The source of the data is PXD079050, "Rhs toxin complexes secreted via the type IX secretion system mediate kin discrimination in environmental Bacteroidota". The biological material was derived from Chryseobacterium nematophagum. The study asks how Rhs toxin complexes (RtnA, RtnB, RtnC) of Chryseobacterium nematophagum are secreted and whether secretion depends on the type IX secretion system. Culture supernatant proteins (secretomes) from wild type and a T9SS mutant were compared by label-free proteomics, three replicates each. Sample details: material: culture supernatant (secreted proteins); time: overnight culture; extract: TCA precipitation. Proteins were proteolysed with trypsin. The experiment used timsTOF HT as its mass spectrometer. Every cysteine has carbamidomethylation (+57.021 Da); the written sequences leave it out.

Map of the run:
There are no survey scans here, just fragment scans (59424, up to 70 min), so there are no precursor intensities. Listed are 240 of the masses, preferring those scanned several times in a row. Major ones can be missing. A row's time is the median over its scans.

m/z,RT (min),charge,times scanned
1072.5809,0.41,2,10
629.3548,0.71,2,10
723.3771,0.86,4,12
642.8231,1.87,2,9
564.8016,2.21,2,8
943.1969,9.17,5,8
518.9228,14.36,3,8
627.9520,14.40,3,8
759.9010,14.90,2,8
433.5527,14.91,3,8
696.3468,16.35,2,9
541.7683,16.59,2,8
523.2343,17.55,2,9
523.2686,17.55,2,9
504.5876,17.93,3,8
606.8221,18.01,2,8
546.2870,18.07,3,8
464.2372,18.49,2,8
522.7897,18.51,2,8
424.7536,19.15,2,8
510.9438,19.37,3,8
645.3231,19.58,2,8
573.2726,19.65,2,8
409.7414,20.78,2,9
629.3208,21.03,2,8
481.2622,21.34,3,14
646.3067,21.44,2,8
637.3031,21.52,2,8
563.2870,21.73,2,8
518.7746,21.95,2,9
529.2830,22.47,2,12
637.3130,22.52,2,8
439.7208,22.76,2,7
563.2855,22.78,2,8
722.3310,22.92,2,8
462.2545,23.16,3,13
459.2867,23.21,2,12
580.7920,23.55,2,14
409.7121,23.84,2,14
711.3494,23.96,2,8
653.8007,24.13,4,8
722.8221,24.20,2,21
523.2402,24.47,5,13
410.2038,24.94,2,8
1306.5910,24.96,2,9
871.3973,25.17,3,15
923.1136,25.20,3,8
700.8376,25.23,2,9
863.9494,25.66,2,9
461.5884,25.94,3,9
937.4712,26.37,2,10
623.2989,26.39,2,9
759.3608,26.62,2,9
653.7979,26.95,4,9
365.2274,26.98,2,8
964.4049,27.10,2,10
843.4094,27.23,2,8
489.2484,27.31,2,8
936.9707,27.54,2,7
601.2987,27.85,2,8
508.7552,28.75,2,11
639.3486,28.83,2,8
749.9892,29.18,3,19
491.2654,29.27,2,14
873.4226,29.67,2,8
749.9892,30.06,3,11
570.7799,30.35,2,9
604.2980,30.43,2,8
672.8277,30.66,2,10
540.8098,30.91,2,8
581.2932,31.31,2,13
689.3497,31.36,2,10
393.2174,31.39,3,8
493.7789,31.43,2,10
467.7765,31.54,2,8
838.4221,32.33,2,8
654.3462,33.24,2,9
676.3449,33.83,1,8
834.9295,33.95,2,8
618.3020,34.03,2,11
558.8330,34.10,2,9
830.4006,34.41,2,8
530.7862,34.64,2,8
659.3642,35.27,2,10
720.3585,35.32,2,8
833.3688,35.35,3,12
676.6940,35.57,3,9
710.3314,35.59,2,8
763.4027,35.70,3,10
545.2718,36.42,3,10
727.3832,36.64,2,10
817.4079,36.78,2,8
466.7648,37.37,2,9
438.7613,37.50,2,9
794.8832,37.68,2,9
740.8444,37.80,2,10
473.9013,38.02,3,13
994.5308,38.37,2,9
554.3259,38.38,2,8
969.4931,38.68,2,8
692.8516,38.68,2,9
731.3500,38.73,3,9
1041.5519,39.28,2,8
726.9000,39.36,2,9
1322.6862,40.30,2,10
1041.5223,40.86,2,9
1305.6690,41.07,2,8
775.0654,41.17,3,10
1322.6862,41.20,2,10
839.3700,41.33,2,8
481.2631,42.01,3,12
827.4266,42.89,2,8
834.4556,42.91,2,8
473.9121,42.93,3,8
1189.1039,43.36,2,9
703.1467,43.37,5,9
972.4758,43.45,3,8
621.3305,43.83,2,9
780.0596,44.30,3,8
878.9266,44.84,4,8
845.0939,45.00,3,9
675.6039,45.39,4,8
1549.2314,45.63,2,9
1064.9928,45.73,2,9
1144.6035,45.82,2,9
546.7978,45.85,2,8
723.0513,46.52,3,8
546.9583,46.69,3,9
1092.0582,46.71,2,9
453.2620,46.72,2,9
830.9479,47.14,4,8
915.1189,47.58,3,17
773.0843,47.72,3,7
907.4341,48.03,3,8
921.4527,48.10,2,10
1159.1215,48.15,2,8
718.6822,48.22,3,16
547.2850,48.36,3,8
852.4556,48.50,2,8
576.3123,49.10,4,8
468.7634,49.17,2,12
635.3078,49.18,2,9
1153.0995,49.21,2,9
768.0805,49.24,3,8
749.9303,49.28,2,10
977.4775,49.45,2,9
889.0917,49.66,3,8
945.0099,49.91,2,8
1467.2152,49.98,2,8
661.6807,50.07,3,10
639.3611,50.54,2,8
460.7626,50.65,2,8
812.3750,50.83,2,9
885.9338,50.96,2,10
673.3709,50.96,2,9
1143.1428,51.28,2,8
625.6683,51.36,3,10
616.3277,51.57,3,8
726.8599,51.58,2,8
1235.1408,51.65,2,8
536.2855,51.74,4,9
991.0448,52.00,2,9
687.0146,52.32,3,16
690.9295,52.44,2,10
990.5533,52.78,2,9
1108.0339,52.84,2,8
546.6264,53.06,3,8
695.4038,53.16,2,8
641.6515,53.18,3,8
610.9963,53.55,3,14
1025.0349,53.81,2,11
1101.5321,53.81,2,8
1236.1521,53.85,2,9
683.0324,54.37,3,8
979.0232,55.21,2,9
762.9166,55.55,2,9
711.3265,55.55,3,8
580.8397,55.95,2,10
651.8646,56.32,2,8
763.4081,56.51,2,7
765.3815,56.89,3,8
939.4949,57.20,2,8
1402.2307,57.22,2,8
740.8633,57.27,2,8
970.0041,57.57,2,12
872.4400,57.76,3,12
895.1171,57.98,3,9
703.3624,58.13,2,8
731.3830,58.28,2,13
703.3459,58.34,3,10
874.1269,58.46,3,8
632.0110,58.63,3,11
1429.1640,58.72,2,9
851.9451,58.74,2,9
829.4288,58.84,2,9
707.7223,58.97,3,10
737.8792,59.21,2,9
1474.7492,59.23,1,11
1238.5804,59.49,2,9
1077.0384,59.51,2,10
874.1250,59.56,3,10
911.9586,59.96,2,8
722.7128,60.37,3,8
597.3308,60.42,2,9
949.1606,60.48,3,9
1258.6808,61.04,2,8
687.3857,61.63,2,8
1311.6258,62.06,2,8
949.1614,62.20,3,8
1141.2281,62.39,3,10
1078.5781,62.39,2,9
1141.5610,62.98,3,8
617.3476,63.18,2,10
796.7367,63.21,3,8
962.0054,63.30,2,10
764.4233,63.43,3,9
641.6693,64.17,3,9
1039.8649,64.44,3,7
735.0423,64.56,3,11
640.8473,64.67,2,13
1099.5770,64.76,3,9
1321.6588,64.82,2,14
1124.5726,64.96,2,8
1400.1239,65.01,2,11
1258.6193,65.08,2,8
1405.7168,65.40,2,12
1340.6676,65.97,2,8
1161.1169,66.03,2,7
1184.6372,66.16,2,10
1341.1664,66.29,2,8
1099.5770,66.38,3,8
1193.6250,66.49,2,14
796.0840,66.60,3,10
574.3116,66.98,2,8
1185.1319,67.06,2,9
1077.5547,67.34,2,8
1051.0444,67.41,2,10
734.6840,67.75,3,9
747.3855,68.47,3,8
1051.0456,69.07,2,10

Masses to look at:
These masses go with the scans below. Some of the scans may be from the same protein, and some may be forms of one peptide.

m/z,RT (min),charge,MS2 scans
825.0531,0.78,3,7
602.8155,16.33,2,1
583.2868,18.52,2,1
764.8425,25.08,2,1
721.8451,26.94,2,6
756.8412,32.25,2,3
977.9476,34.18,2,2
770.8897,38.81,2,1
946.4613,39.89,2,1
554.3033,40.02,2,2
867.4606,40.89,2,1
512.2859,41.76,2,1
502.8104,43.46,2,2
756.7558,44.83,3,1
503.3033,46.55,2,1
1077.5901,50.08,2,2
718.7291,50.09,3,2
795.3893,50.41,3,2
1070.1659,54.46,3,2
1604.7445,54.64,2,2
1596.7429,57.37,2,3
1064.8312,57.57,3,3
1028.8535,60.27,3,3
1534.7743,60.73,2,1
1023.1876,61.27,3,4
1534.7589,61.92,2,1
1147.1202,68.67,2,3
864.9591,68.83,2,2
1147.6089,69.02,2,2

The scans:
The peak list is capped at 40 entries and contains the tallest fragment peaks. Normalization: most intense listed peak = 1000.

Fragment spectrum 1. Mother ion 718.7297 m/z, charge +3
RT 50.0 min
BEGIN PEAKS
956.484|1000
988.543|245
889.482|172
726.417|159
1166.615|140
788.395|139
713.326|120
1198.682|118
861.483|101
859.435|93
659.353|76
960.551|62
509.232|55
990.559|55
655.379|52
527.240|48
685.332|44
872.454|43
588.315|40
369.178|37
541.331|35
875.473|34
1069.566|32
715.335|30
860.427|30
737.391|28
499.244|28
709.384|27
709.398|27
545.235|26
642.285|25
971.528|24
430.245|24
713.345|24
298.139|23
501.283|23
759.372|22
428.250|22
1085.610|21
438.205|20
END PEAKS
Interpreted peaks: 430.245 [y3], 501.283 [y4], 588.315 [y5], 659.353 [y6], 788.395 [y7], 859.435 [y8], 956.484 [y9], 1069.566 [y10], 1166.615 [y11], 428.250 [b4], 541.331 [b5], 655.379 [b6], 726.417 [b7], 889.482 [b8], 988.543 [b9], 1085.610 [b10], 1198.682 [b11], 298.139 [b3-NH3], 709.384 [b7-NH3], 872.454 [b8-NH3], 971.528 [b9-NH3], 861.483 [a8], 960.551 [a9], 369.178 [internal PAEA]
Proposed sequence: AKDLINAYVPIPAEASAWPK
Estimated probability: 0.99
Protein: SusD/RagB family nutrient-binding outer membrane lipoprotein (D1632_16905, A0A3M7L8W0)

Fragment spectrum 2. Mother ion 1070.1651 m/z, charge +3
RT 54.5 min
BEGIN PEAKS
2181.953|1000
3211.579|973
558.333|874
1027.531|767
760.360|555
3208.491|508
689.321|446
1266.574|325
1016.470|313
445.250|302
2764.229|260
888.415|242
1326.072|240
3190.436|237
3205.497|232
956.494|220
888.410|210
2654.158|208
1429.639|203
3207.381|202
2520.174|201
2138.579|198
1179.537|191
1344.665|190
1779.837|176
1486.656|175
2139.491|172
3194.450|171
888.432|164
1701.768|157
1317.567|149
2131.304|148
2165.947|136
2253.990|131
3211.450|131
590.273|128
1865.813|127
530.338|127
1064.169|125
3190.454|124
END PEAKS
Interpreted peaks: 689.321 [y7], 760.360 [y8], 888.415 [y9], 1016.470 [y10], 1179.537 [y11], 590.273 [y11^2], 1266.574 [y12], 1429.639 [y13], 1486.656 [y14], 1701.768 [y16], 2181.953 [y20], 1326.072 [y24^2], 2764.229 [y25], 445.250 [b4], 558.333 [b5], 956.494 [b8], 1027.531 [b9], 1344.665 [b12], 1779.837 [b16], 2520.174 [b22], 1317.567 [y24-NH3^2], 530.338 [a5], 1064.169 [precursor-H2O^3], 3208.491 [precursor]
Proposed sequence: M[Oxidation]IALLPDWAPGYYSQGYSYQQAGNNDAAK
Estimated probability: 0.99
Protein: Tetratricopeptide repeat protein (D1632_17585, A0A3M7L824)

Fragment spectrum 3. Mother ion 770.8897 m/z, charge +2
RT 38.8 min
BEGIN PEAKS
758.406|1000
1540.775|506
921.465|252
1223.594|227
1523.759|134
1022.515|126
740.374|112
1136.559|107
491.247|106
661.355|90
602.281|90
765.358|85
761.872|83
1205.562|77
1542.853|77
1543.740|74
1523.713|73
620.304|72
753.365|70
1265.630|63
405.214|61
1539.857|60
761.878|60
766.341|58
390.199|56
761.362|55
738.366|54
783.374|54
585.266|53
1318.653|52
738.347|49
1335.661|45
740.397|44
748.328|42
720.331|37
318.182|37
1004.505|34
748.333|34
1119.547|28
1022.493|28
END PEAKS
Interpreted peaks: 390.199 [y3], 491.247 [y4], 661.355 [y6], 758.406 [y7], 921.465 [y8], 1022.515 [y9], 1136.559 [y10], 1223.594 [y11], 318.182 [b3], 405.214 [b4], 620.304 [b6], 783.374 [b7], 740.397 [y7-H2O], 1004.505 [y9-H2O], 765.358 [b7-H2O], 766.341 [b7-NH3], 761.878 [precursor-H2O^2], 1540.775 [precursor]
Proposed sequence: FGLSNTYPGLTNEK
Estimated probability: 0.99
Protein: PorT family protein (D1632_06770, A0A3M7L980)

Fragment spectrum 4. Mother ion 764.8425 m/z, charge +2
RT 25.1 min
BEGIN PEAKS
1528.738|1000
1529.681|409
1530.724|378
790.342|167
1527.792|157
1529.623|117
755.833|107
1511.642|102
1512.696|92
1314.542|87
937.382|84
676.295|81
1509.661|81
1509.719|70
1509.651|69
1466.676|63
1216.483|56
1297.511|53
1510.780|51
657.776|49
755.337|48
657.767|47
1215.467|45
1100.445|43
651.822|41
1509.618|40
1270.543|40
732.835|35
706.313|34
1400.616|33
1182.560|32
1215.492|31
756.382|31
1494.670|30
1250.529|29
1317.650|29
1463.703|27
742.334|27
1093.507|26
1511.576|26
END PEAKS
Interpreted peaks: 676.295 [y6], 790.342 [y7], 937.382 [y8], 1100.445 [y9], 1215.467 [y10], 1314.542 [y11], 657.776 [y11^2], 1297.511 [y11-NH3], 755.833 [precursor-H2O^2]
Proposed sequence: TLVDYM[Oxidation]NGNNDTR
Estimated probability: 0.99
Protein: SusD/RagB family nutrient-binding outer membrane lipoprotein (D1632_16905, A0A3M7L8W0)

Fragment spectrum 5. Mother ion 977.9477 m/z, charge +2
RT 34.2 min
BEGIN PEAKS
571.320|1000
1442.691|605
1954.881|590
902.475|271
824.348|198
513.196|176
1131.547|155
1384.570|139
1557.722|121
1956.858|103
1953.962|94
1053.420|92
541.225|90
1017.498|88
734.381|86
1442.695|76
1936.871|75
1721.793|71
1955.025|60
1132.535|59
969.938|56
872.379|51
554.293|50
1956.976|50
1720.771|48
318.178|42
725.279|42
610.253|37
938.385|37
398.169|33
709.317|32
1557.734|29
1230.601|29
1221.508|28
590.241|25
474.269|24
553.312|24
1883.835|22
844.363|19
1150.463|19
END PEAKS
Interpreted peaks: 318.178 [y3], 474.269 [y5], 571.320 [y6], 734.381 [y7], 902.475 [y9], 1017.498 [y10], 1131.547 [y11], 1230.601 [y12], 1442.691 [y14], 1557.722 [y15], 1720.771 [y16], 1883.835 [y17], 398.169 [b3], 513.196 [b4], 610.253 [b5], 725.279 [b6], 824.348 [b7], 938.385 [b8], 1053.420 [b9], 1150.463 [b10], 1221.508 [b11], 1384.570 [b12], 554.293 [y6-NH3], 1954.881 [precursor], 541.225 [internal PDVND]
Proposed sequence: AYYDPDVNDPAYPGVNGK
Estimated probability: 0.99
Protein: PorT family protein (D1632_06770, A0A3M7L980)

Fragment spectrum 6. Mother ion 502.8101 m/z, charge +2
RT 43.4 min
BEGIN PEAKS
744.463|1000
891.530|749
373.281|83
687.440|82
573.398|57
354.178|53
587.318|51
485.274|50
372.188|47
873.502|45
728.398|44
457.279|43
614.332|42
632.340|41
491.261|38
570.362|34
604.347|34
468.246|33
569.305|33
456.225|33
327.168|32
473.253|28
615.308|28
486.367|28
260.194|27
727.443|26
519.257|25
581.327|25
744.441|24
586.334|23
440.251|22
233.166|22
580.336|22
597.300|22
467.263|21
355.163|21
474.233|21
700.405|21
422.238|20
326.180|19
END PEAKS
Interpreted peaks: 260.194 [y2], 373.281 [y3], 486.367 [y4], 573.398 [y5], 687.440 [y6], 744.463 [y7], 891.530 [y8], 519.257 [b5], 632.340 [b6], 614.332 [b6-H2O], 615.308 [b6-NH3], 728.398 [b7-NH3], 233.166 [a2], 491.261 [a5], 604.347 [a6], 372.188 [internal GNSL]
Proposed sequence: IFGNSLLLK
Estimated probability: 0.99
Protein: SusD/RagB family nutrient-binding outer membrane lipoprotein (D1632_16905, A0A3M7L8W0)

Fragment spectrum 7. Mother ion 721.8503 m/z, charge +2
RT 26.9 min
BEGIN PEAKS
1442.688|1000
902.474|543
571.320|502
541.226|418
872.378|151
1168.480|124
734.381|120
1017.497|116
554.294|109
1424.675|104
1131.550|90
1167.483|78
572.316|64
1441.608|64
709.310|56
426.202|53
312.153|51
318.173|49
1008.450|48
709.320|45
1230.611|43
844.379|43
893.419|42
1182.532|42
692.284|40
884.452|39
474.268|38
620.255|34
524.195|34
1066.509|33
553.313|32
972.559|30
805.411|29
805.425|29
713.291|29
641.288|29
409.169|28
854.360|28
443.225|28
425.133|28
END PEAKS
Relative to scan 5, the neutral mass is about 512.19 Da lighter. Recurring here: scan 5's y3, y5, y6, y7, y9, y10, y11 and y12. Moved by the same mass: scan 5's b7 to 312.153 (b3 here), b8 to 426.202 (b4 here), b9 to 541.226 (b5 here), b11 to 709.320 (b7 here), b12 to 872.378 (b8 here).
Interpreted peaks: 318.173 [y3], 474.268 [y5], 571.320 [y6], 734.381 [y7], 805.425 [y8], 902.474 [y9], 1017.497 [y10], 1131.550 [y11], 1230.611 [y12], 312.153 [b3], 426.202 [b4], 541.226 [b5], 709.320 [b7], 872.378 [b8], 554.294 [y6-NH3], 443.225 [y9-NH3^2], 409.169 [b4-NH3], 524.195 [b5-NH3], 692.284 [b7-NH3], 854.360 [b8-H2O], 1008.450 [b10-H2O], 844.379 [a8], 1442.688 [precursor]
Proposed sequence: PDVNDPAYPGVNGK
Estimated probability: 0.99
Protein: PorT family protein (D1632_06770, A0A3M7L980)

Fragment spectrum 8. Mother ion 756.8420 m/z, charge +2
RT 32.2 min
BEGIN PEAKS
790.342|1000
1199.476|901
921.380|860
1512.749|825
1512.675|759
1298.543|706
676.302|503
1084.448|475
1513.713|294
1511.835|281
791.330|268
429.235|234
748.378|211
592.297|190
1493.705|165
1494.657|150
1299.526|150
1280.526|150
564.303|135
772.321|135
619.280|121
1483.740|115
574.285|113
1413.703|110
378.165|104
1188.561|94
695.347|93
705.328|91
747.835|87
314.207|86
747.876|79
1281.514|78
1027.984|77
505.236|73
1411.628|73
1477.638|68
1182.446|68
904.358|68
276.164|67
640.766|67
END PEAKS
Compared with scan 4, this peptide measures about 16.00 Da lighter. Shared peaks include scan 4's y6 and y7. Moved by the same mass: scan 4's y8 to 921.380, y9 to 1084.448, y10 to 1199.476, y11 to 1298.543.
Interpreted peaks: 276.164 [y2], 505.236 [y4], 619.280 [y5], 676.302 [y6], 790.342 [y7], 921.380 [y8], 1084.448 [y9], 1199.476 [y10], 1298.543 [y11], 1411.628 [y12], 314.207 [b3], 429.235 [b4], 592.297 [b5], 904.358 [y8-NH3], 1182.446 [y10-NH3], 1280.526 [y11-H2O], 1281.514 [y11-NH3], 640.766 [y11-H2O^2], 574.285 [b5-H2O], 705.328 [b6-H2O], 564.303 [a5], 747.835 [precursor-H2O^2], 1512.675 [precursor], 378.165 [internal VDY]
Proposed sequence: TLVDYMNGNNDTR
Estimated probability: 0.99
Protein: SusD/RagB family nutrient-binding outer membrane lipoprotein (D1632_16905, A0A3M7L8W0)

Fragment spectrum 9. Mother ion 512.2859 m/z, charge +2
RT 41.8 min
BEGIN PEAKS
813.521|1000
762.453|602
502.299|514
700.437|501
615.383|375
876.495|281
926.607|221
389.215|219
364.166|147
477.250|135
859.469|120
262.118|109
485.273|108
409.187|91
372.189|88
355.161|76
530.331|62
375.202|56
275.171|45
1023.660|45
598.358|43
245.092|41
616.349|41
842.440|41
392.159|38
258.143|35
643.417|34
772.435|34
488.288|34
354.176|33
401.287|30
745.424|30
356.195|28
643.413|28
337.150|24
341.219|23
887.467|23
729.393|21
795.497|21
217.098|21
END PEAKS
Interpreted peaks: 275.171 [y2], 389.215 [y3], 502.299 [y4], 615.383 [y5], 762.453 [y6], 876.495 [y7], 262.118 [b2], 409.187 [b3], 258.143 [y2-NH3], 372.189 [y3-NH3], 485.273 [y4-NH3], 598.358 [y5-NH3], 745.424 [y6-NH3], 859.469 [y7-NH3], 245.092 [b2-NH3], 392.159 [b3-NH3], 341.219 [internal LLN], 356.195 [internal LNQ], 375.202 [internal NFL], 488.288 [internal NFLL]
Proposed sequence: FNFLLNQK
Estimated probability: 0.99
Protein: PorT family protein (D1632_06770, A0A3M7L980)

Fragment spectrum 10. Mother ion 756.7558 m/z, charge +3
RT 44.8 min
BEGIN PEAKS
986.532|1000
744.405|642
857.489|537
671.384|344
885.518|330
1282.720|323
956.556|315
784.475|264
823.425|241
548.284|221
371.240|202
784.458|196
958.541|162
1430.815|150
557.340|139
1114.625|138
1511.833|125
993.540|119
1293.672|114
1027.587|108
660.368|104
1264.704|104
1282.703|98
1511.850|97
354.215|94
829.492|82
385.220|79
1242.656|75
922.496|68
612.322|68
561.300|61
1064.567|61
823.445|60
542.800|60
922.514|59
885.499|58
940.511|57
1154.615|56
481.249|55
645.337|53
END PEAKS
Interpreted peaks: 371.240 [y3], 557.340 [y5], 671.384 [y6], 784.475 [y7], 885.518 [y8], 956.556 [y9], 1027.587 [y10], 1114.625 [y11], 1282.703 [y13], 385.220 [b3], 548.284 [b4], 645.337 [b5], 744.405 [b6], 857.489 [b7], 986.532 [b8], 1154.615 [b10], 354.215 [y3-NH3], 1264.704 [y13-H2O], 612.322 [b11-H2O^2], 829.492 [a7], 958.541 [a8]
Proposed sequence: RLDYPVLQ[Deamidated]PASAATINSVPVR
Estimated probability: 0.98
Protein: SusD/RagB family nutrient-binding outer membrane lipoprotein (D1632_16905, A0A3M7L8W0)

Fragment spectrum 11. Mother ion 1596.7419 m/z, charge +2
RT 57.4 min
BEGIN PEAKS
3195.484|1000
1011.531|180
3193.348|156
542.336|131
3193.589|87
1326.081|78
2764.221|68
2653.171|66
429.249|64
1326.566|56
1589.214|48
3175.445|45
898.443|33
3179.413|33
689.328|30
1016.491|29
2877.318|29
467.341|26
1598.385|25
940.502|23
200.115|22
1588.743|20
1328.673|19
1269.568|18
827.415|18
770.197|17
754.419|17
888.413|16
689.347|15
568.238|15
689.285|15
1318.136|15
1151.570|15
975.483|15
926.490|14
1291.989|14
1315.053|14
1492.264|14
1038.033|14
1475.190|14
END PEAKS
Against scan 2, the neutral mass is about 16.00 Da lighter. Shared peaks include that scan's y7, y9, y10, y24^2 and y25. Moved by the same mass: that scan's b4 to 429.249, b5 to 542.336, b8 to 940.502, b9 to 1011.531, b12 to 1328.673.
Interpreted peaks: 689.328 [y7], 888.413 [y9], 1016.491 [y10], 1326.081 [y24^2], 2764.221 [y25], 2877.318 [y26], 429.249 [b4], 542.336 [b5], 754.419 [b7], 940.502 [b8], 1011.531 [b9], 1328.673 [b12], 568.238 [internal PGYYS]
Proposed sequence: MIALLPDWAPGYYSQGYSYQQAGNNDAAK
Estimated probability: 0.90
Protein: Tetratricopeptide repeat protein (D1632_17585, A0A3M7L824)

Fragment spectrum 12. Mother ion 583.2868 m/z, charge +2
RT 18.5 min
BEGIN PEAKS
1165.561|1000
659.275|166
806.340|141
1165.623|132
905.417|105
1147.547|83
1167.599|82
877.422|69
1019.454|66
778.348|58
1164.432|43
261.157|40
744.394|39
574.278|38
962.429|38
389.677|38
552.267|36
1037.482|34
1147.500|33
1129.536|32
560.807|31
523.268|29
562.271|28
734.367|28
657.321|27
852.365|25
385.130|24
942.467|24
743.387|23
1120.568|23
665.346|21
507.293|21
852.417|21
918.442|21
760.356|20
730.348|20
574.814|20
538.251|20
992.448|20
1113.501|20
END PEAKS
Interpreted peaks: 261.157 [y3], 507.293 [y5], 659.275 [b6], 806.340 [b7], 905.417 [b8], 962.429 [b9], 1019.454 [b10], 778.348 [a7], 877.422 [a8], 574.278 [precursor-H2O^2], 1165.561 [precursor]
Proposed sequence: ASNRN[Deamidated]DFVGGK
Estimated probability: 0.50
Close rivals: ASN[Deamidated]RNDFVGGK - 0.40
Same sequence; the site is what is uncertain.
Protein: SusD/RagB family nutrient-binding outer membrane lipoprotein (D1632_16905, A0A3M7L8W0)

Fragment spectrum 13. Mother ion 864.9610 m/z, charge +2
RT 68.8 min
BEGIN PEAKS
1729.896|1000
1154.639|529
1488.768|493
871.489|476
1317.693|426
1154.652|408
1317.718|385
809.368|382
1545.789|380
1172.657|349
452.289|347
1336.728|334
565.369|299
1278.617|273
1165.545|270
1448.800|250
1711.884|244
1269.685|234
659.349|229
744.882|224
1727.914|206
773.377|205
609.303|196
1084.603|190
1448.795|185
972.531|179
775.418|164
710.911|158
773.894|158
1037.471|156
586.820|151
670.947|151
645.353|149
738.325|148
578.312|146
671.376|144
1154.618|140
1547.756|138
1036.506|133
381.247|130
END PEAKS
Interpreted peaks: 671.376 [b6], 871.489 [b8], 972.531 [b9], 1172.657 [b11], 586.820 [b11^2], 1448.800 [b13], 1154.639 [b11-H2O], 578.312 [b11-NH3^2], 1317.693 [b12-H2O], 659.349 [b12-H2O^2]
Proposed sequence: KSEQVVSLTLSYIFN[Deamidated]
Estimated probability: 0.40
Close rivals: KSEQVVSLTLSYIFN selected as M+1 - 0.20
A deamidated peptide is hard to tell from a heavier isotope of the unmodified one.
Protein: PorT family protein (D1632_06770, A0A3M7L980), if the peptide is right

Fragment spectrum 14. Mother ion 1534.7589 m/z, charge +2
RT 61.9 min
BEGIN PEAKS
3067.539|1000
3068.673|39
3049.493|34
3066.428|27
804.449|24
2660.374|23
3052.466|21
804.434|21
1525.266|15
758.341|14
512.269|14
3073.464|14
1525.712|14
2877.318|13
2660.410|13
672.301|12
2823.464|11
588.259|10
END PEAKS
Interpreted peaks: 804.449 [y8], 2660.374 [y27], 2823.464 [y28], 588.259 [b5-NH3]
Proposed sequence: MNYPVIEYQTN[Deamidated]GANVAAAATAIGGDLLTTK
Estimated probability: 0.35
Close rivals: MNYPVIEYQ[Deamidated]TNGANVAAAATAIGGDLLTTK - 0.10; MNYPVIEYQTNGAN[Deamidated]VAAAATAIGGDLLTTK - 0.05
Same sequence; the site is what is uncertain.
Protein: SusD/RagB family nutrient-binding outer membrane lipoprotein (D1632_16905, A0A3M7L8W0), if the peptide is right

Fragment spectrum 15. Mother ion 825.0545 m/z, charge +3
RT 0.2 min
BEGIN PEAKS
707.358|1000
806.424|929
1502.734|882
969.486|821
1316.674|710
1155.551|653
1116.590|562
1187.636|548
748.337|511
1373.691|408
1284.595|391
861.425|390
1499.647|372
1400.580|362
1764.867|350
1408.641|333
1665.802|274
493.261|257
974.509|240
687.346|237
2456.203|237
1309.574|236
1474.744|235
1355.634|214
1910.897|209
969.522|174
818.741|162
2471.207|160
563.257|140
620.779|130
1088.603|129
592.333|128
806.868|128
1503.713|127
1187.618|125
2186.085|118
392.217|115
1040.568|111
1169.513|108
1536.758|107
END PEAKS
Interpreted peaks: 563.257 [y5], 748.337 [y7], 861.425 [y8], 974.509 [y9], 1169.513 [b10], 620.779 [b11^2], 1400.580 [b12], 1499.647 [b13], 806.868 [b14^2], 1910.897 [b17]
Proposed sequence: DGSYIKFEDNACVLLNAAGEMR
Estimated probability: 0.90
Protein: Large ribosomal subunit protein uL14 (rplN, A0A3M7LG21)
Another precursor seems to contribute: VGEEVKVDLFAEGEYVDVTGTSK, 3+, precursor 824.41. Ions: 392.217 [y4], 493.261 [y5], 592.333 [y6], 707.358 [y7], 806.424 [y8], 969.486 [y9], 969.522 [b9], 1116.590 [b10], 1155.551 [y11], 1187.636 [b11], 1284.595 [y12], 1316.674 [b12], 1355.634 [y13], 1373.691 [b13], 1502.734 [b14], 1665.802 [b15], 1764.867 [b16], 2186.085 [y20]

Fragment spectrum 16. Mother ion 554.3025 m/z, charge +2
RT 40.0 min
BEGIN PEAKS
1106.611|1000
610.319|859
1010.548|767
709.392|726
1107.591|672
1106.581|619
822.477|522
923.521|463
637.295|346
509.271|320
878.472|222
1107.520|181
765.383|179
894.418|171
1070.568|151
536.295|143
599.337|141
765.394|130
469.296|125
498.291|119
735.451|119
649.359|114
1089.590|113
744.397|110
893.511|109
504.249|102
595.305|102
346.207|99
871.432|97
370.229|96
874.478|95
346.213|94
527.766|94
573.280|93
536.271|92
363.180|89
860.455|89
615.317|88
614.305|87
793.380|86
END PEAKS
Interpreted peaks: 346.207 [y3], 509.271 [y4], 610.319 [y5], 709.392 [y6], 822.477 [y7], 923.521 [y8], 1010.548 [y9], 498.291 [b5], 599.337 [b6], 744.397 [b7-H2O]
Proposed sequence: PSTLVTYAQK
Estimated probability: 0.99
Protein: SusD/RagB family nutrient-binding outer membrane lipoprotein (D1632_16905, A0A3M7L8W0)

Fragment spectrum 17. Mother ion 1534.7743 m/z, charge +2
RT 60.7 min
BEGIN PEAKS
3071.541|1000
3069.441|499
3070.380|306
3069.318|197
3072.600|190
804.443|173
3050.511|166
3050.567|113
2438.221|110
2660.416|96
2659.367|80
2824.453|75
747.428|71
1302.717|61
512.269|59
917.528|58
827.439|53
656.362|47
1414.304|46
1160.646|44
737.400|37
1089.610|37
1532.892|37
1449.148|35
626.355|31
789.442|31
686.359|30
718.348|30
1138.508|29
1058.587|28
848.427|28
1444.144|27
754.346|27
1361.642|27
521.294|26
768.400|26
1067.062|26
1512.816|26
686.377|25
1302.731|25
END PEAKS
Interpreted peaks: 747.428 [y7], 804.443 [y8], 917.528 [y9], 1089.610 [y11], 1160.646 [y12], 1302.731 [y14], 2659.367 [y27], 718.348 [b6], 1138.508 [b9]
Proposed sequence: MNYPVIEYQTNGANVAAAATAIGGDLLTTK selected as M+1
Estimated probability: 0.65
Close rivals: MNYPVIEYQTN[Deamidated]GANVAAAATAIGGDLLTTK - 0.15
A deamidated peptide is hard to tell from a heavier isotope of the unmodified one.
Protein: SusD/RagB family nutrient-binding outer membrane lipoprotein (D1632_16905, A0A3M7L8W0), if the peptide is right

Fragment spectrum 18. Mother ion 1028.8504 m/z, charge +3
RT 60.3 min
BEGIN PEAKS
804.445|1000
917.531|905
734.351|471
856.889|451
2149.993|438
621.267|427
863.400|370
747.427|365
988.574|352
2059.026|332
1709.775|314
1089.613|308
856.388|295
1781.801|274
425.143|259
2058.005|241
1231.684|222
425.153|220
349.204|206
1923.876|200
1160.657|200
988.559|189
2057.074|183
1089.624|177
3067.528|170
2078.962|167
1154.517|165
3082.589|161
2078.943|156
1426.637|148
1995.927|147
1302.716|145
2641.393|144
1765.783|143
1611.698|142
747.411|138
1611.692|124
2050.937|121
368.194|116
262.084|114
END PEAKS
Interpreted peaks: 349.204 [y3], 747.427 [y7], 804.445 [y8], 917.531 [y9], 988.574 [y10], 1089.613 [y11], 1160.657 [y12], 1231.684 [y13], 1302.716 [y14], 2059.026 [y22], 262.084 [b2], 425.153 [b3], 621.267 [b5], 734.351 [b6], 863.400 [b7], 1154.517 [b9], 1995.927 [b19], 1765.783 [b16-NH3], 2078.943 [b20-H2O], 2149.993 [b21-H2O]
Proposed sequence: M[Oxidation]NYPVIEYQTN[Deamidated]GANVAAAATAIGGDLLTTK
Estimated probability: 0.35
Close rivals: M[Oxidation]NYPVIEYQTNGANVAAAATAIGGDLLTTK selected as M+1 - 0.30; M[Oxidation]NYPVIEYQTNGAN[Deamidated]VAAAATAIGGDLLTTK - 0.30
Protein: SusD/RagB family nutrient-binding outer membrane lipoprotein (D1632_16905, A0A3M7L8W0)

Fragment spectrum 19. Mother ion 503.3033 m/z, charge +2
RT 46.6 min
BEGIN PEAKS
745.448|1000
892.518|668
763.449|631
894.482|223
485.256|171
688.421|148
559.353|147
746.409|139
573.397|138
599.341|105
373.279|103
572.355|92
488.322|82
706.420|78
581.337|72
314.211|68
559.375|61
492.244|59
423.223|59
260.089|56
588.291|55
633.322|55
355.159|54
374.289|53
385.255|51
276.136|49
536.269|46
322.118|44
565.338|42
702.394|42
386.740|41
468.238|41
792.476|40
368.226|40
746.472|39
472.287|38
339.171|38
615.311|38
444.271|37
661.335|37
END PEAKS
Compared with scan 6, this peptide measures about 0.99 Da heavier. Shared peaks include that scan's y3 and y5. Moved by the same mass: that scan's b6 to 633.322, y6 to 688.421, y7 to 745.448, y8 to 892.518.
Interpreted peaks: 373.279 [y3], 573.397 [y5], 688.421 [y6], 745.448 [y7], 892.518 [y8], 633.322 [b6], 746.409 [b7], 615.311 [b6-H2O], 260.089 [internal GN[Deamidated]S]
Proposed sequence: IFGN[Deamidated]SLLLK
Estimated probability: 0.99
Protein: SusD/RagB family nutrient-binding outer membrane lipoprotein (D1632_16905, A0A3M7L8W0)

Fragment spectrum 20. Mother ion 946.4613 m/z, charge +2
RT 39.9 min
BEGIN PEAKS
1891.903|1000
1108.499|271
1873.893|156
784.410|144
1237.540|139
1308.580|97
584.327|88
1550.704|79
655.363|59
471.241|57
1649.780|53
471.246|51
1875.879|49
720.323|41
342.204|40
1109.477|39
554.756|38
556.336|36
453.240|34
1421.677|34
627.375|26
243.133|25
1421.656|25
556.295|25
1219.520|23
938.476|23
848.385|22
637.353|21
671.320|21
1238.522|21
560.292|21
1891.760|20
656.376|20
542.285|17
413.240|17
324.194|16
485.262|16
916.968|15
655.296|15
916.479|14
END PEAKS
Interpreted peaks: 560.292 [y4], 720.323 [y5], 848.385 [y6], 1108.499 [y8], 554.756 [y8^2], 1237.540 [y9], 1308.580 [y10], 1421.656 [y11], 1550.704 [y12], 1649.780 [y13], 243.133 [b2], 342.204 [b3], 471.246 [b4], 584.327 [b5], 655.363 [b6], 784.410 [b7], 542.285 [y4-H2O], 1219.520 [y9-H2O], 324.194 [b3-H2O], 453.240 [b4-H2O], 637.353 [b6-H2O], 556.336 [a5], 627.375 [a6], 1891.903 [precursor], 413.240 [internal VELA]
Proposed sequence: ELVELAEPYQCTFHR
Estimated probability: 0.99
Protein: PF03932 family protein CutC (cutC, A0A3M7LAL6)

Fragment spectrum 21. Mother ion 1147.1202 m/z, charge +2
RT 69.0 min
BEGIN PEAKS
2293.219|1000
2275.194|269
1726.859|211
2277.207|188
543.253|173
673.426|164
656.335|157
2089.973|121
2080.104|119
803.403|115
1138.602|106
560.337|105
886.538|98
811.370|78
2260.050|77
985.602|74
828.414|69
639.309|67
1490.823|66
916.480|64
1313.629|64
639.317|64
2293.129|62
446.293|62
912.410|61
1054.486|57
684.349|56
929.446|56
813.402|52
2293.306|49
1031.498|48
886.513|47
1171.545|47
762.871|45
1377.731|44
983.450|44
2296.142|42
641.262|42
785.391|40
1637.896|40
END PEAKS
Interpreted peaks: 446.293 [y4], 560.337 [y5], 673.426 [y6], 886.538 [y8], 985.602 [y9], 1377.731 [y12], 1490.823 [y13], 1637.896 [y14], 2080.104 [y18], 543.253 [b5], 656.335 [b6], 803.403 [b7], 916.480 [b8], 1031.498 [b9], 639.309 [b6-NH3], 785.391 [b7-H2O], 1138.602 [precursor-NH3^2], 2293.219 [precursor]
Proposed sequence: NVSNQIFLDNYVNVLNSLVK
Estimated probability: 0.99
Protein: SusD/RagB family nutrient-binding outer membrane lipoprotein (D1632_16905, A0A3M7L8W0)

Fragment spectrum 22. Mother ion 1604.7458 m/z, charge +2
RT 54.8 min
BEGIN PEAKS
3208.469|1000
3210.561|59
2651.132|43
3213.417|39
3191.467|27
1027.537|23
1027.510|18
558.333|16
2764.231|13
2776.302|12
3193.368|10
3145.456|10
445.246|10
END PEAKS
Same neutral mass as scan 2, in a different charge state and at about the same time. Shared peaks include scan 2's b4, b5, b9 and y25.
Interpreted peaks: 2651.132 [y24], 2764.231 [y25], 445.246 [b4], 558.333 [b5], 1027.537 [b9], 3208.469 [precursor]
Proposed sequence: M[Oxidation]IALLPDWAPGYYSQGYSYQQAGNNDAAK
Estimated probability: 0.60
Protein: Tetratricopeptide repeat protein (D1632_17585, A0A3M7L824), if the peptide is right

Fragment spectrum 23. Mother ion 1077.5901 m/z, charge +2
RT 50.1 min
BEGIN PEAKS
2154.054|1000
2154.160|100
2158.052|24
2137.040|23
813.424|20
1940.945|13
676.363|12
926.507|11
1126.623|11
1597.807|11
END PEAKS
Interpreted peaks: 2154.160 [precursor]
Proposed sequence: AKDLINAYVPIPAEASAWPK
Estimated probability: 0.60
Protein: SusD/RagB family nutrient-binding outer membrane lipoprotein (D1632_16905, A0A3M7L8W0), if the peptide is right

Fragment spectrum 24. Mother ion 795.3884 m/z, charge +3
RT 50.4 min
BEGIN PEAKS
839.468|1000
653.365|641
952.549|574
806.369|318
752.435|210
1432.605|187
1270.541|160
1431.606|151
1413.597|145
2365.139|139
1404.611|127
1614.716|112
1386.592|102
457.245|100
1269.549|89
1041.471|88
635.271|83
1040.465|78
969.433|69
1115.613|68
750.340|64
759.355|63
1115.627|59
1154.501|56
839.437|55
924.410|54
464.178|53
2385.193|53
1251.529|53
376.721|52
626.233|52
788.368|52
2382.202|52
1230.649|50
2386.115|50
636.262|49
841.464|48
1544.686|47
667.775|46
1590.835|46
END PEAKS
Interpreted peaks: 457.245 [y3], 653.365 [y5], 752.435 [y6], 376.721 [y6^2], 839.468 [y7], 952.549 [y8], 1115.613 [y9], 1230.649 [y10], 839.437 [y14^2], 636.262 [b6], 806.369 [b8], 969.433 [b9], 1040.465 [b10], 1154.501 [b11], 1269.549 [b12], 635.271 [b12^2], 1432.605 [b13], 788.368 [b8-H2O], 1251.529 [b12-H2O], 1614.716 [b15-H2O], 1404.611 [a13], 464.178 [internal YANN[Deamidated]], 1041.471 [b10 M+1]
Proposed sequence: GKDGYDAVYANN[Deamidated]YLSVPVYFK
Estimated probability: 0.95
Protein: PorT family protein (D1632_06770, A0A3M7L980)

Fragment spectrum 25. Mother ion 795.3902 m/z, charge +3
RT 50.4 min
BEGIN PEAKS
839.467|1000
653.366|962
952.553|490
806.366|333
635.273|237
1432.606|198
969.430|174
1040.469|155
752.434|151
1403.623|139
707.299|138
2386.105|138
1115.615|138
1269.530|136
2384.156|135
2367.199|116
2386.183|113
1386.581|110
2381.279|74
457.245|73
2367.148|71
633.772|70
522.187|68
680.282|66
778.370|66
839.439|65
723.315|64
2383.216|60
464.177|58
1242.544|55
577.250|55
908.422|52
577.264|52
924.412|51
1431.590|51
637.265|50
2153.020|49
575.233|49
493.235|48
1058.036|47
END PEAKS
Same precursor as scan 24 and at about the same time. The peaks in common include scan 24's b13, y3, y5, y6, y7, y8, y9 and y14^2.
Interpreted peaks: 457.245 [y3], 653.366 [y5], 752.434 [y6], 839.467 [y7], 952.553 [y8], 1115.615 [y9], 839.439 [y14^2], 707.299 [b7], 806.366 [b8], 969.430 [b9], 1040.469 [b10], 1269.530 [b12], 635.273 [b12^2], 1432.606 [b13], 778.370 [a8], 2384.156 [precursor], 464.177 [internal YANN[Deamidated]]
Proposed sequence: GKDGYDAVYANN[Deamidated]YLSVPVYFK
Estimated probability: 0.60
Close rivals: GKDGYDAVYAN[Deamidated]NYLSVPVYFK - 0.40
Same sequence; the site is what is uncertain.
Protein: PorT family protein (D1632_06770, A0A3M7L980)

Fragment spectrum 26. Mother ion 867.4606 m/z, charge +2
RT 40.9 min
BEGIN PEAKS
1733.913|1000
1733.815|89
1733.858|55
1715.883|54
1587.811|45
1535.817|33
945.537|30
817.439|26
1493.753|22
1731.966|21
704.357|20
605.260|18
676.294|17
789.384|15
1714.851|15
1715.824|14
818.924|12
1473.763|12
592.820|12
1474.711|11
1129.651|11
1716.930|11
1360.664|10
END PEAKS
Interpreted peaks: 704.357 [y6], 817.439 [y7], 945.537 [y8], 1129.651 [y10], 1535.817 [y13], 818.924 [y14^2], 605.260 [b5], 676.294 [b6], 789.384 [b7], 1360.664 [b12], 1473.763 [b13], 1587.811 [b14], 1733.913 [precursor]
Proposed sequence: PTYQDAIKLNSEINK
Estimated probability: 0.99
Protein: Tetratricopeptide repeat protein (D1632_17585, A0A3M7L824)

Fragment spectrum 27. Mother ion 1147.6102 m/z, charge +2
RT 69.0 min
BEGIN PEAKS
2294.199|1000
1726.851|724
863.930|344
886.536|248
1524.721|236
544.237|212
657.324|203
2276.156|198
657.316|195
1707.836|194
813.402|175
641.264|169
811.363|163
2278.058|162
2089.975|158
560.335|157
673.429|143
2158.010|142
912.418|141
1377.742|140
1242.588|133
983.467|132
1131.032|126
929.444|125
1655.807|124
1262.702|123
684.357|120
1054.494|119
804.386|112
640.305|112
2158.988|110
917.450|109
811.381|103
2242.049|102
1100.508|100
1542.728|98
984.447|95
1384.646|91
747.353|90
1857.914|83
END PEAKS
Interpreted peaks: 560.335 [y5], 673.429 [y6], 886.536 [y8], 1262.702 [y11], 1377.742 [y12], 544.237 [b5], 657.324 [b6], 804.386 [b7], 640.305 [b6-NH3], 2294.199 [precursor]
Proposed sequence: NVSNQ[Deamidated]IFLDNYVNVLNSLVK
Estimated probability: 0.35
Close rivals: NVSN[Deamidated]QIFLDNYVNVLNSLVK - 0.35; N[Deamidated]VSNQIFLDNYVNVLNSLVK - 0.20
Same sequence; the site is what is uncertain.
Protein: SusD/RagB family nutrient-binding outer membrane lipoprotein (D1632_16905, A0A3M7L8W0)

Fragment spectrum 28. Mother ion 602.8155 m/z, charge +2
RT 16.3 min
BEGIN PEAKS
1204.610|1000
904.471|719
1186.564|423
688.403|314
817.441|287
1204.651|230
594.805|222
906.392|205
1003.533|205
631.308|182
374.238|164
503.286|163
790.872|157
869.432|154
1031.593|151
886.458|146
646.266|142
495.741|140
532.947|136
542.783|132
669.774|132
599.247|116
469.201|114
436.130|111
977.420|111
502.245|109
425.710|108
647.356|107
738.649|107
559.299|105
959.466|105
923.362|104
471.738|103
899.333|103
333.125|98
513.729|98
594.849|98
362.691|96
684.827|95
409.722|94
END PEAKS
Interpreted peaks: 374.238 [y3], 503.286 [y4], 688.403 [y6], 817.441 [y7], 904.471 [y8], 1003.533 [y9], 559.299 [y10^2], 886.458 [y8-H2O], 1204.610 [precursor]
Proposed sequence: SNVSEGKENLK
Estimated probability: 0.99
Protein: PF03932 family protein CutC (cutC, A0A3M7LAL6)

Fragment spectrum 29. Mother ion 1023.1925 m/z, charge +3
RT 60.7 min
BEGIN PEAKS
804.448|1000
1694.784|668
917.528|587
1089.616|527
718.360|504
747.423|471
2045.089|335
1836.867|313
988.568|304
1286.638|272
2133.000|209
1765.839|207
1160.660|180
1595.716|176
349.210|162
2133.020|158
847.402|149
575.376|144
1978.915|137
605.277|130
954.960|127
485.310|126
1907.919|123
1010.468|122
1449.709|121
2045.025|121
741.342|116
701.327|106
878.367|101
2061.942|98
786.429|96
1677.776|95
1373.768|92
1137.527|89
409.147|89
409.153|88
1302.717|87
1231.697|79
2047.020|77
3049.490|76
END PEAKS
Interpreted peaks: 349.210 [y3], 575.376 [y5], 747.423 [y7], 804.448 [y8], 917.528 [y9], 988.568 [y10], 1089.616 [y11], 1160.660 [y12], 1231.697 [y13], 1302.717 [y14], 1373.768 [y15], 409.153 [b3], 605.277 [b5], 718.360 [b6], 847.402 [b7], 1010.468 [b8], 1595.716 [b14], 1694.784 [b15], 1765.839 [b16], 1836.867 [b17], 1907.919 [b18], 1978.915 [b19], 786.429 [y8-H2O], 701.327 [b6-NH3], 1677.776 [b15-NH3], 2061.942 [b20-H2O], 2133.000 [b21-H2O]
Proposed sequence: MNYPVIEYQTNGANVAAAATAIGGDLLTTK
Estimated probability: 0.99
Protein: SusD/RagB family nutrient-binding outer membrane lipoprotein (D1632_16905, A0A3M7L8W0)

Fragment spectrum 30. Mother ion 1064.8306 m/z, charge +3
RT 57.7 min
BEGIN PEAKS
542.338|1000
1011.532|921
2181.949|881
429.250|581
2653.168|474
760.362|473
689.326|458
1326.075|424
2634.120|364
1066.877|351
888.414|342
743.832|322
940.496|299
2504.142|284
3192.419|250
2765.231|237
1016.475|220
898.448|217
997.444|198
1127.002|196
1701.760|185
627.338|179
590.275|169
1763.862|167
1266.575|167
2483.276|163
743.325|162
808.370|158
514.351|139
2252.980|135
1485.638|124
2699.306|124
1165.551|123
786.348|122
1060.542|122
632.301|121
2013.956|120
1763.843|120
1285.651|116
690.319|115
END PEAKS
The same neutral mass as scan 11, at another charge and at about the same time. Shared peaks include scan 11's b4, b5, b8, b9, y7, y9, y10 and y24^2.
Interpreted peaks: 632.301 [y6], 689.326 [y7], 760.362 [y8], 888.414 [y9], 1016.475 [y10], 590.275 [y11^2], 1266.575 [y12], 743.832 [y14^2], 1701.760 [y16], 2181.949 [y20], 2252.980 [y21], 1127.002 [y21^2], 1326.075 [y24^2], 429.250 [b4], 542.338 [b5], 940.496 [b8], 1011.532 [b9], 1763.843 [b16], 2013.956 [b18], 2504.142 [b22], 743.325 [y8-NH3], 2634.120 [y24-NH3]
Proposed sequence: MIALLPDWAPGYYSQGYSYQQAGNNDAAK
Estimated probability: 0.99
Protein: Tetratricopeptide repeat protein (D1632_17585, A0A3M7L824)

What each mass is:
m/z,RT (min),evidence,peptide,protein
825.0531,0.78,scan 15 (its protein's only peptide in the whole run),DGSYIKFEDNACVLLNAAGEMR,rplN (rests on one peptide)
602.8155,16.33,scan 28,SNVSEGKENLK,cutC
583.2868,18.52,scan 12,ASNRN[Deamidated]DFVGGK (site uncertain),SusD/RagB family nutrient-binding outer membrane lipoprotein (A0A3M7L8W0)
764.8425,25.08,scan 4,TLVDYM[Oxidation]NGNNDTR,SusD/RagB family nutrient-binding outer membrane lipoprotein (A0A3M7L8W0)
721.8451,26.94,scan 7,PDVNDPAYPGVNGK,PorT family protein (A0A3M7L980)
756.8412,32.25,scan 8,TLVDYMNGNNDTR,SusD/RagB family nutrient-binding outer membrane lipoprotein (A0A3M7L8W0)
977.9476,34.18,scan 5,AYYDPDVNDPAYPGVNGK,PorT family protein (A0A3M7L980)
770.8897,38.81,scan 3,FGLSNTYPGLTNEK,PorT family protein (A0A3M7L980)
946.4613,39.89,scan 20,ELVELAEPYQCTFHR,cutC
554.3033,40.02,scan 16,PSTLVTYAQK,SusD/RagB family nutrient-binding outer membrane lipoprotein (A0A3M7L8W0)
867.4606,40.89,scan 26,PTYQDAIKLNSEINK,Tetratricopeptide repeat protein (A0A3M7L824)
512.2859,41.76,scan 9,FNFLLNQK,PorT family protein (A0A3M7L980)
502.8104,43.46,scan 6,IFGNSLLLK,SusD/RagB family nutrient-binding outer membrane lipoprotein (A0A3M7L8W0)
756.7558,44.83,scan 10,RLDYPVLQ[Deamidated]PASAATINSVPVR,SusD/RagB family nutrient-binding outer membrane lipoprotein (A0A3M7L8W0)
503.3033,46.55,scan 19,IFGN[Deamidated]SLLLK,SusD/RagB family nutrient-binding outer membrane lipoprotein (A0A3M7L8W0)
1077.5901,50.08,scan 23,AKDLINAYVPIPAEASAWPK (uncertain),"SusD/RagB family nutrient-binding outer membrane lipoprotein (A0A3M7L8W0), if the peptide is right"
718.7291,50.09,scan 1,AKDLINAYVPIPAEASAWPK,SusD/RagB family nutrient-binding outer membrane lipoprotein (A0A3M7L8W0)
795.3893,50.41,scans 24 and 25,GKDGYDAVYANN[Deamidated]YLSVPVYFK,PorT family protein (A0A3M7L980)
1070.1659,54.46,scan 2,M[Oxidation]IALLPDWAPGYYSQGYSYQQAGNNDAAK,Tetratricopeptide repeat protein (A0A3M7L824)
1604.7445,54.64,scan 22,M[Oxidation]IALLPDWAPGYYSQGYSYQQAGNNDAAK (uncertain),"Tetratricopeptide repeat protein (A0A3M7L824), if the peptide is right"
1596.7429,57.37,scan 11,MIALLPDWAPGYYSQGYSYQQAGNNDAAK,Tetratricopeptide repeat protein (A0A3M7L824)
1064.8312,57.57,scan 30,MIALLPDWAPGYYSQGYSYQQAGNNDAAK,Tetratricopeptide repeat protein (A0A3M7L824)
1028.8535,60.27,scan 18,M[Oxidation]NYPVIEYQTN[Deamidated]GANVAAAATAIGGDLLTTK (modification uncertain),SusD/RagB family nutrient-binding outer membrane lipoprotein (A0A3M7L8W0)
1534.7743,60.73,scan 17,MNYPVIEYQTNGANVAAAATAIGGDLLTTK selected as M+1 (uncertain),"SusD/RagB family nutrient-binding outer membrane lipoprotein (A0A3M7L8W0), if the peptide is right"
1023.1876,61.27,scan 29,MNYPVIEYQTNGANVAAAATAIGGDLLTTK,SusD/RagB family nutrient-binding outer membrane lipoprotein (A0A3M7L8W0)
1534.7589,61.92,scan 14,MNYPVIEYQTN[Deamidated]GANVAAAATAIGGDLLTTK (only a guess),"SusD/RagB family nutrient-binding outer membrane lipoprotein (A0A3M7L8W0), if the peptide is right"
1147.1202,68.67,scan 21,NVSNQIFLDNYVNVLNSLVK,SusD/RagB family nutrient-binding outer membrane lipoprotein (A0A3M7L8W0)
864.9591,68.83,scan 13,KSEQVVSLTLSYIFN[Deamidated] (only a guess),"PorT family protein (A0A3M7L980), if the peptide is right"
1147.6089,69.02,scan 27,NVSNQ[Deamidated]IFLDNYVNVLNSLVK (site uncertain),SusD/RagB family nutrient-binding outer membrane lipoprotein (A0A3M7L8W0)

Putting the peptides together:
- Scans 1, 4, 6, 8, 10, 12, 16, 18, 19, 21, 27 and 29: 8 peptides of SusD/RagB family nutrient-binding outer membrane lipoprotein (D1632_16905, A0A3M7L8W0). These scans cover residues 34-43, 83-122, 215-223, 276-299 and 426-476 of its 482 residues. Scans 14, 17 and 23 may belong here too.
- Scans 2, 11, 26 and 30: 2 peptides of Tetratricopeptide repeat protein (D1632_17585, A0A3M7L824). These scans cover residues 454-482 and 535-549 of its 549 residues. Scan 22 may belong here too.
- Scans 3, 5, 7, 9, 24 and 25: 5 peptides of PorT family protein (D1632_06770, A0A3M7L980). These scans cover residues 89-109, 127-134, 143-160 and 188-201 of its 222 residues. Scan 13 may belong here too.
- Scans 20 and 28: 2 peptides of PF03932 family protein CutC (cutC, A0A3M7LAL6). These scans cover residues 108-122 and 152-162 of its 220 residues.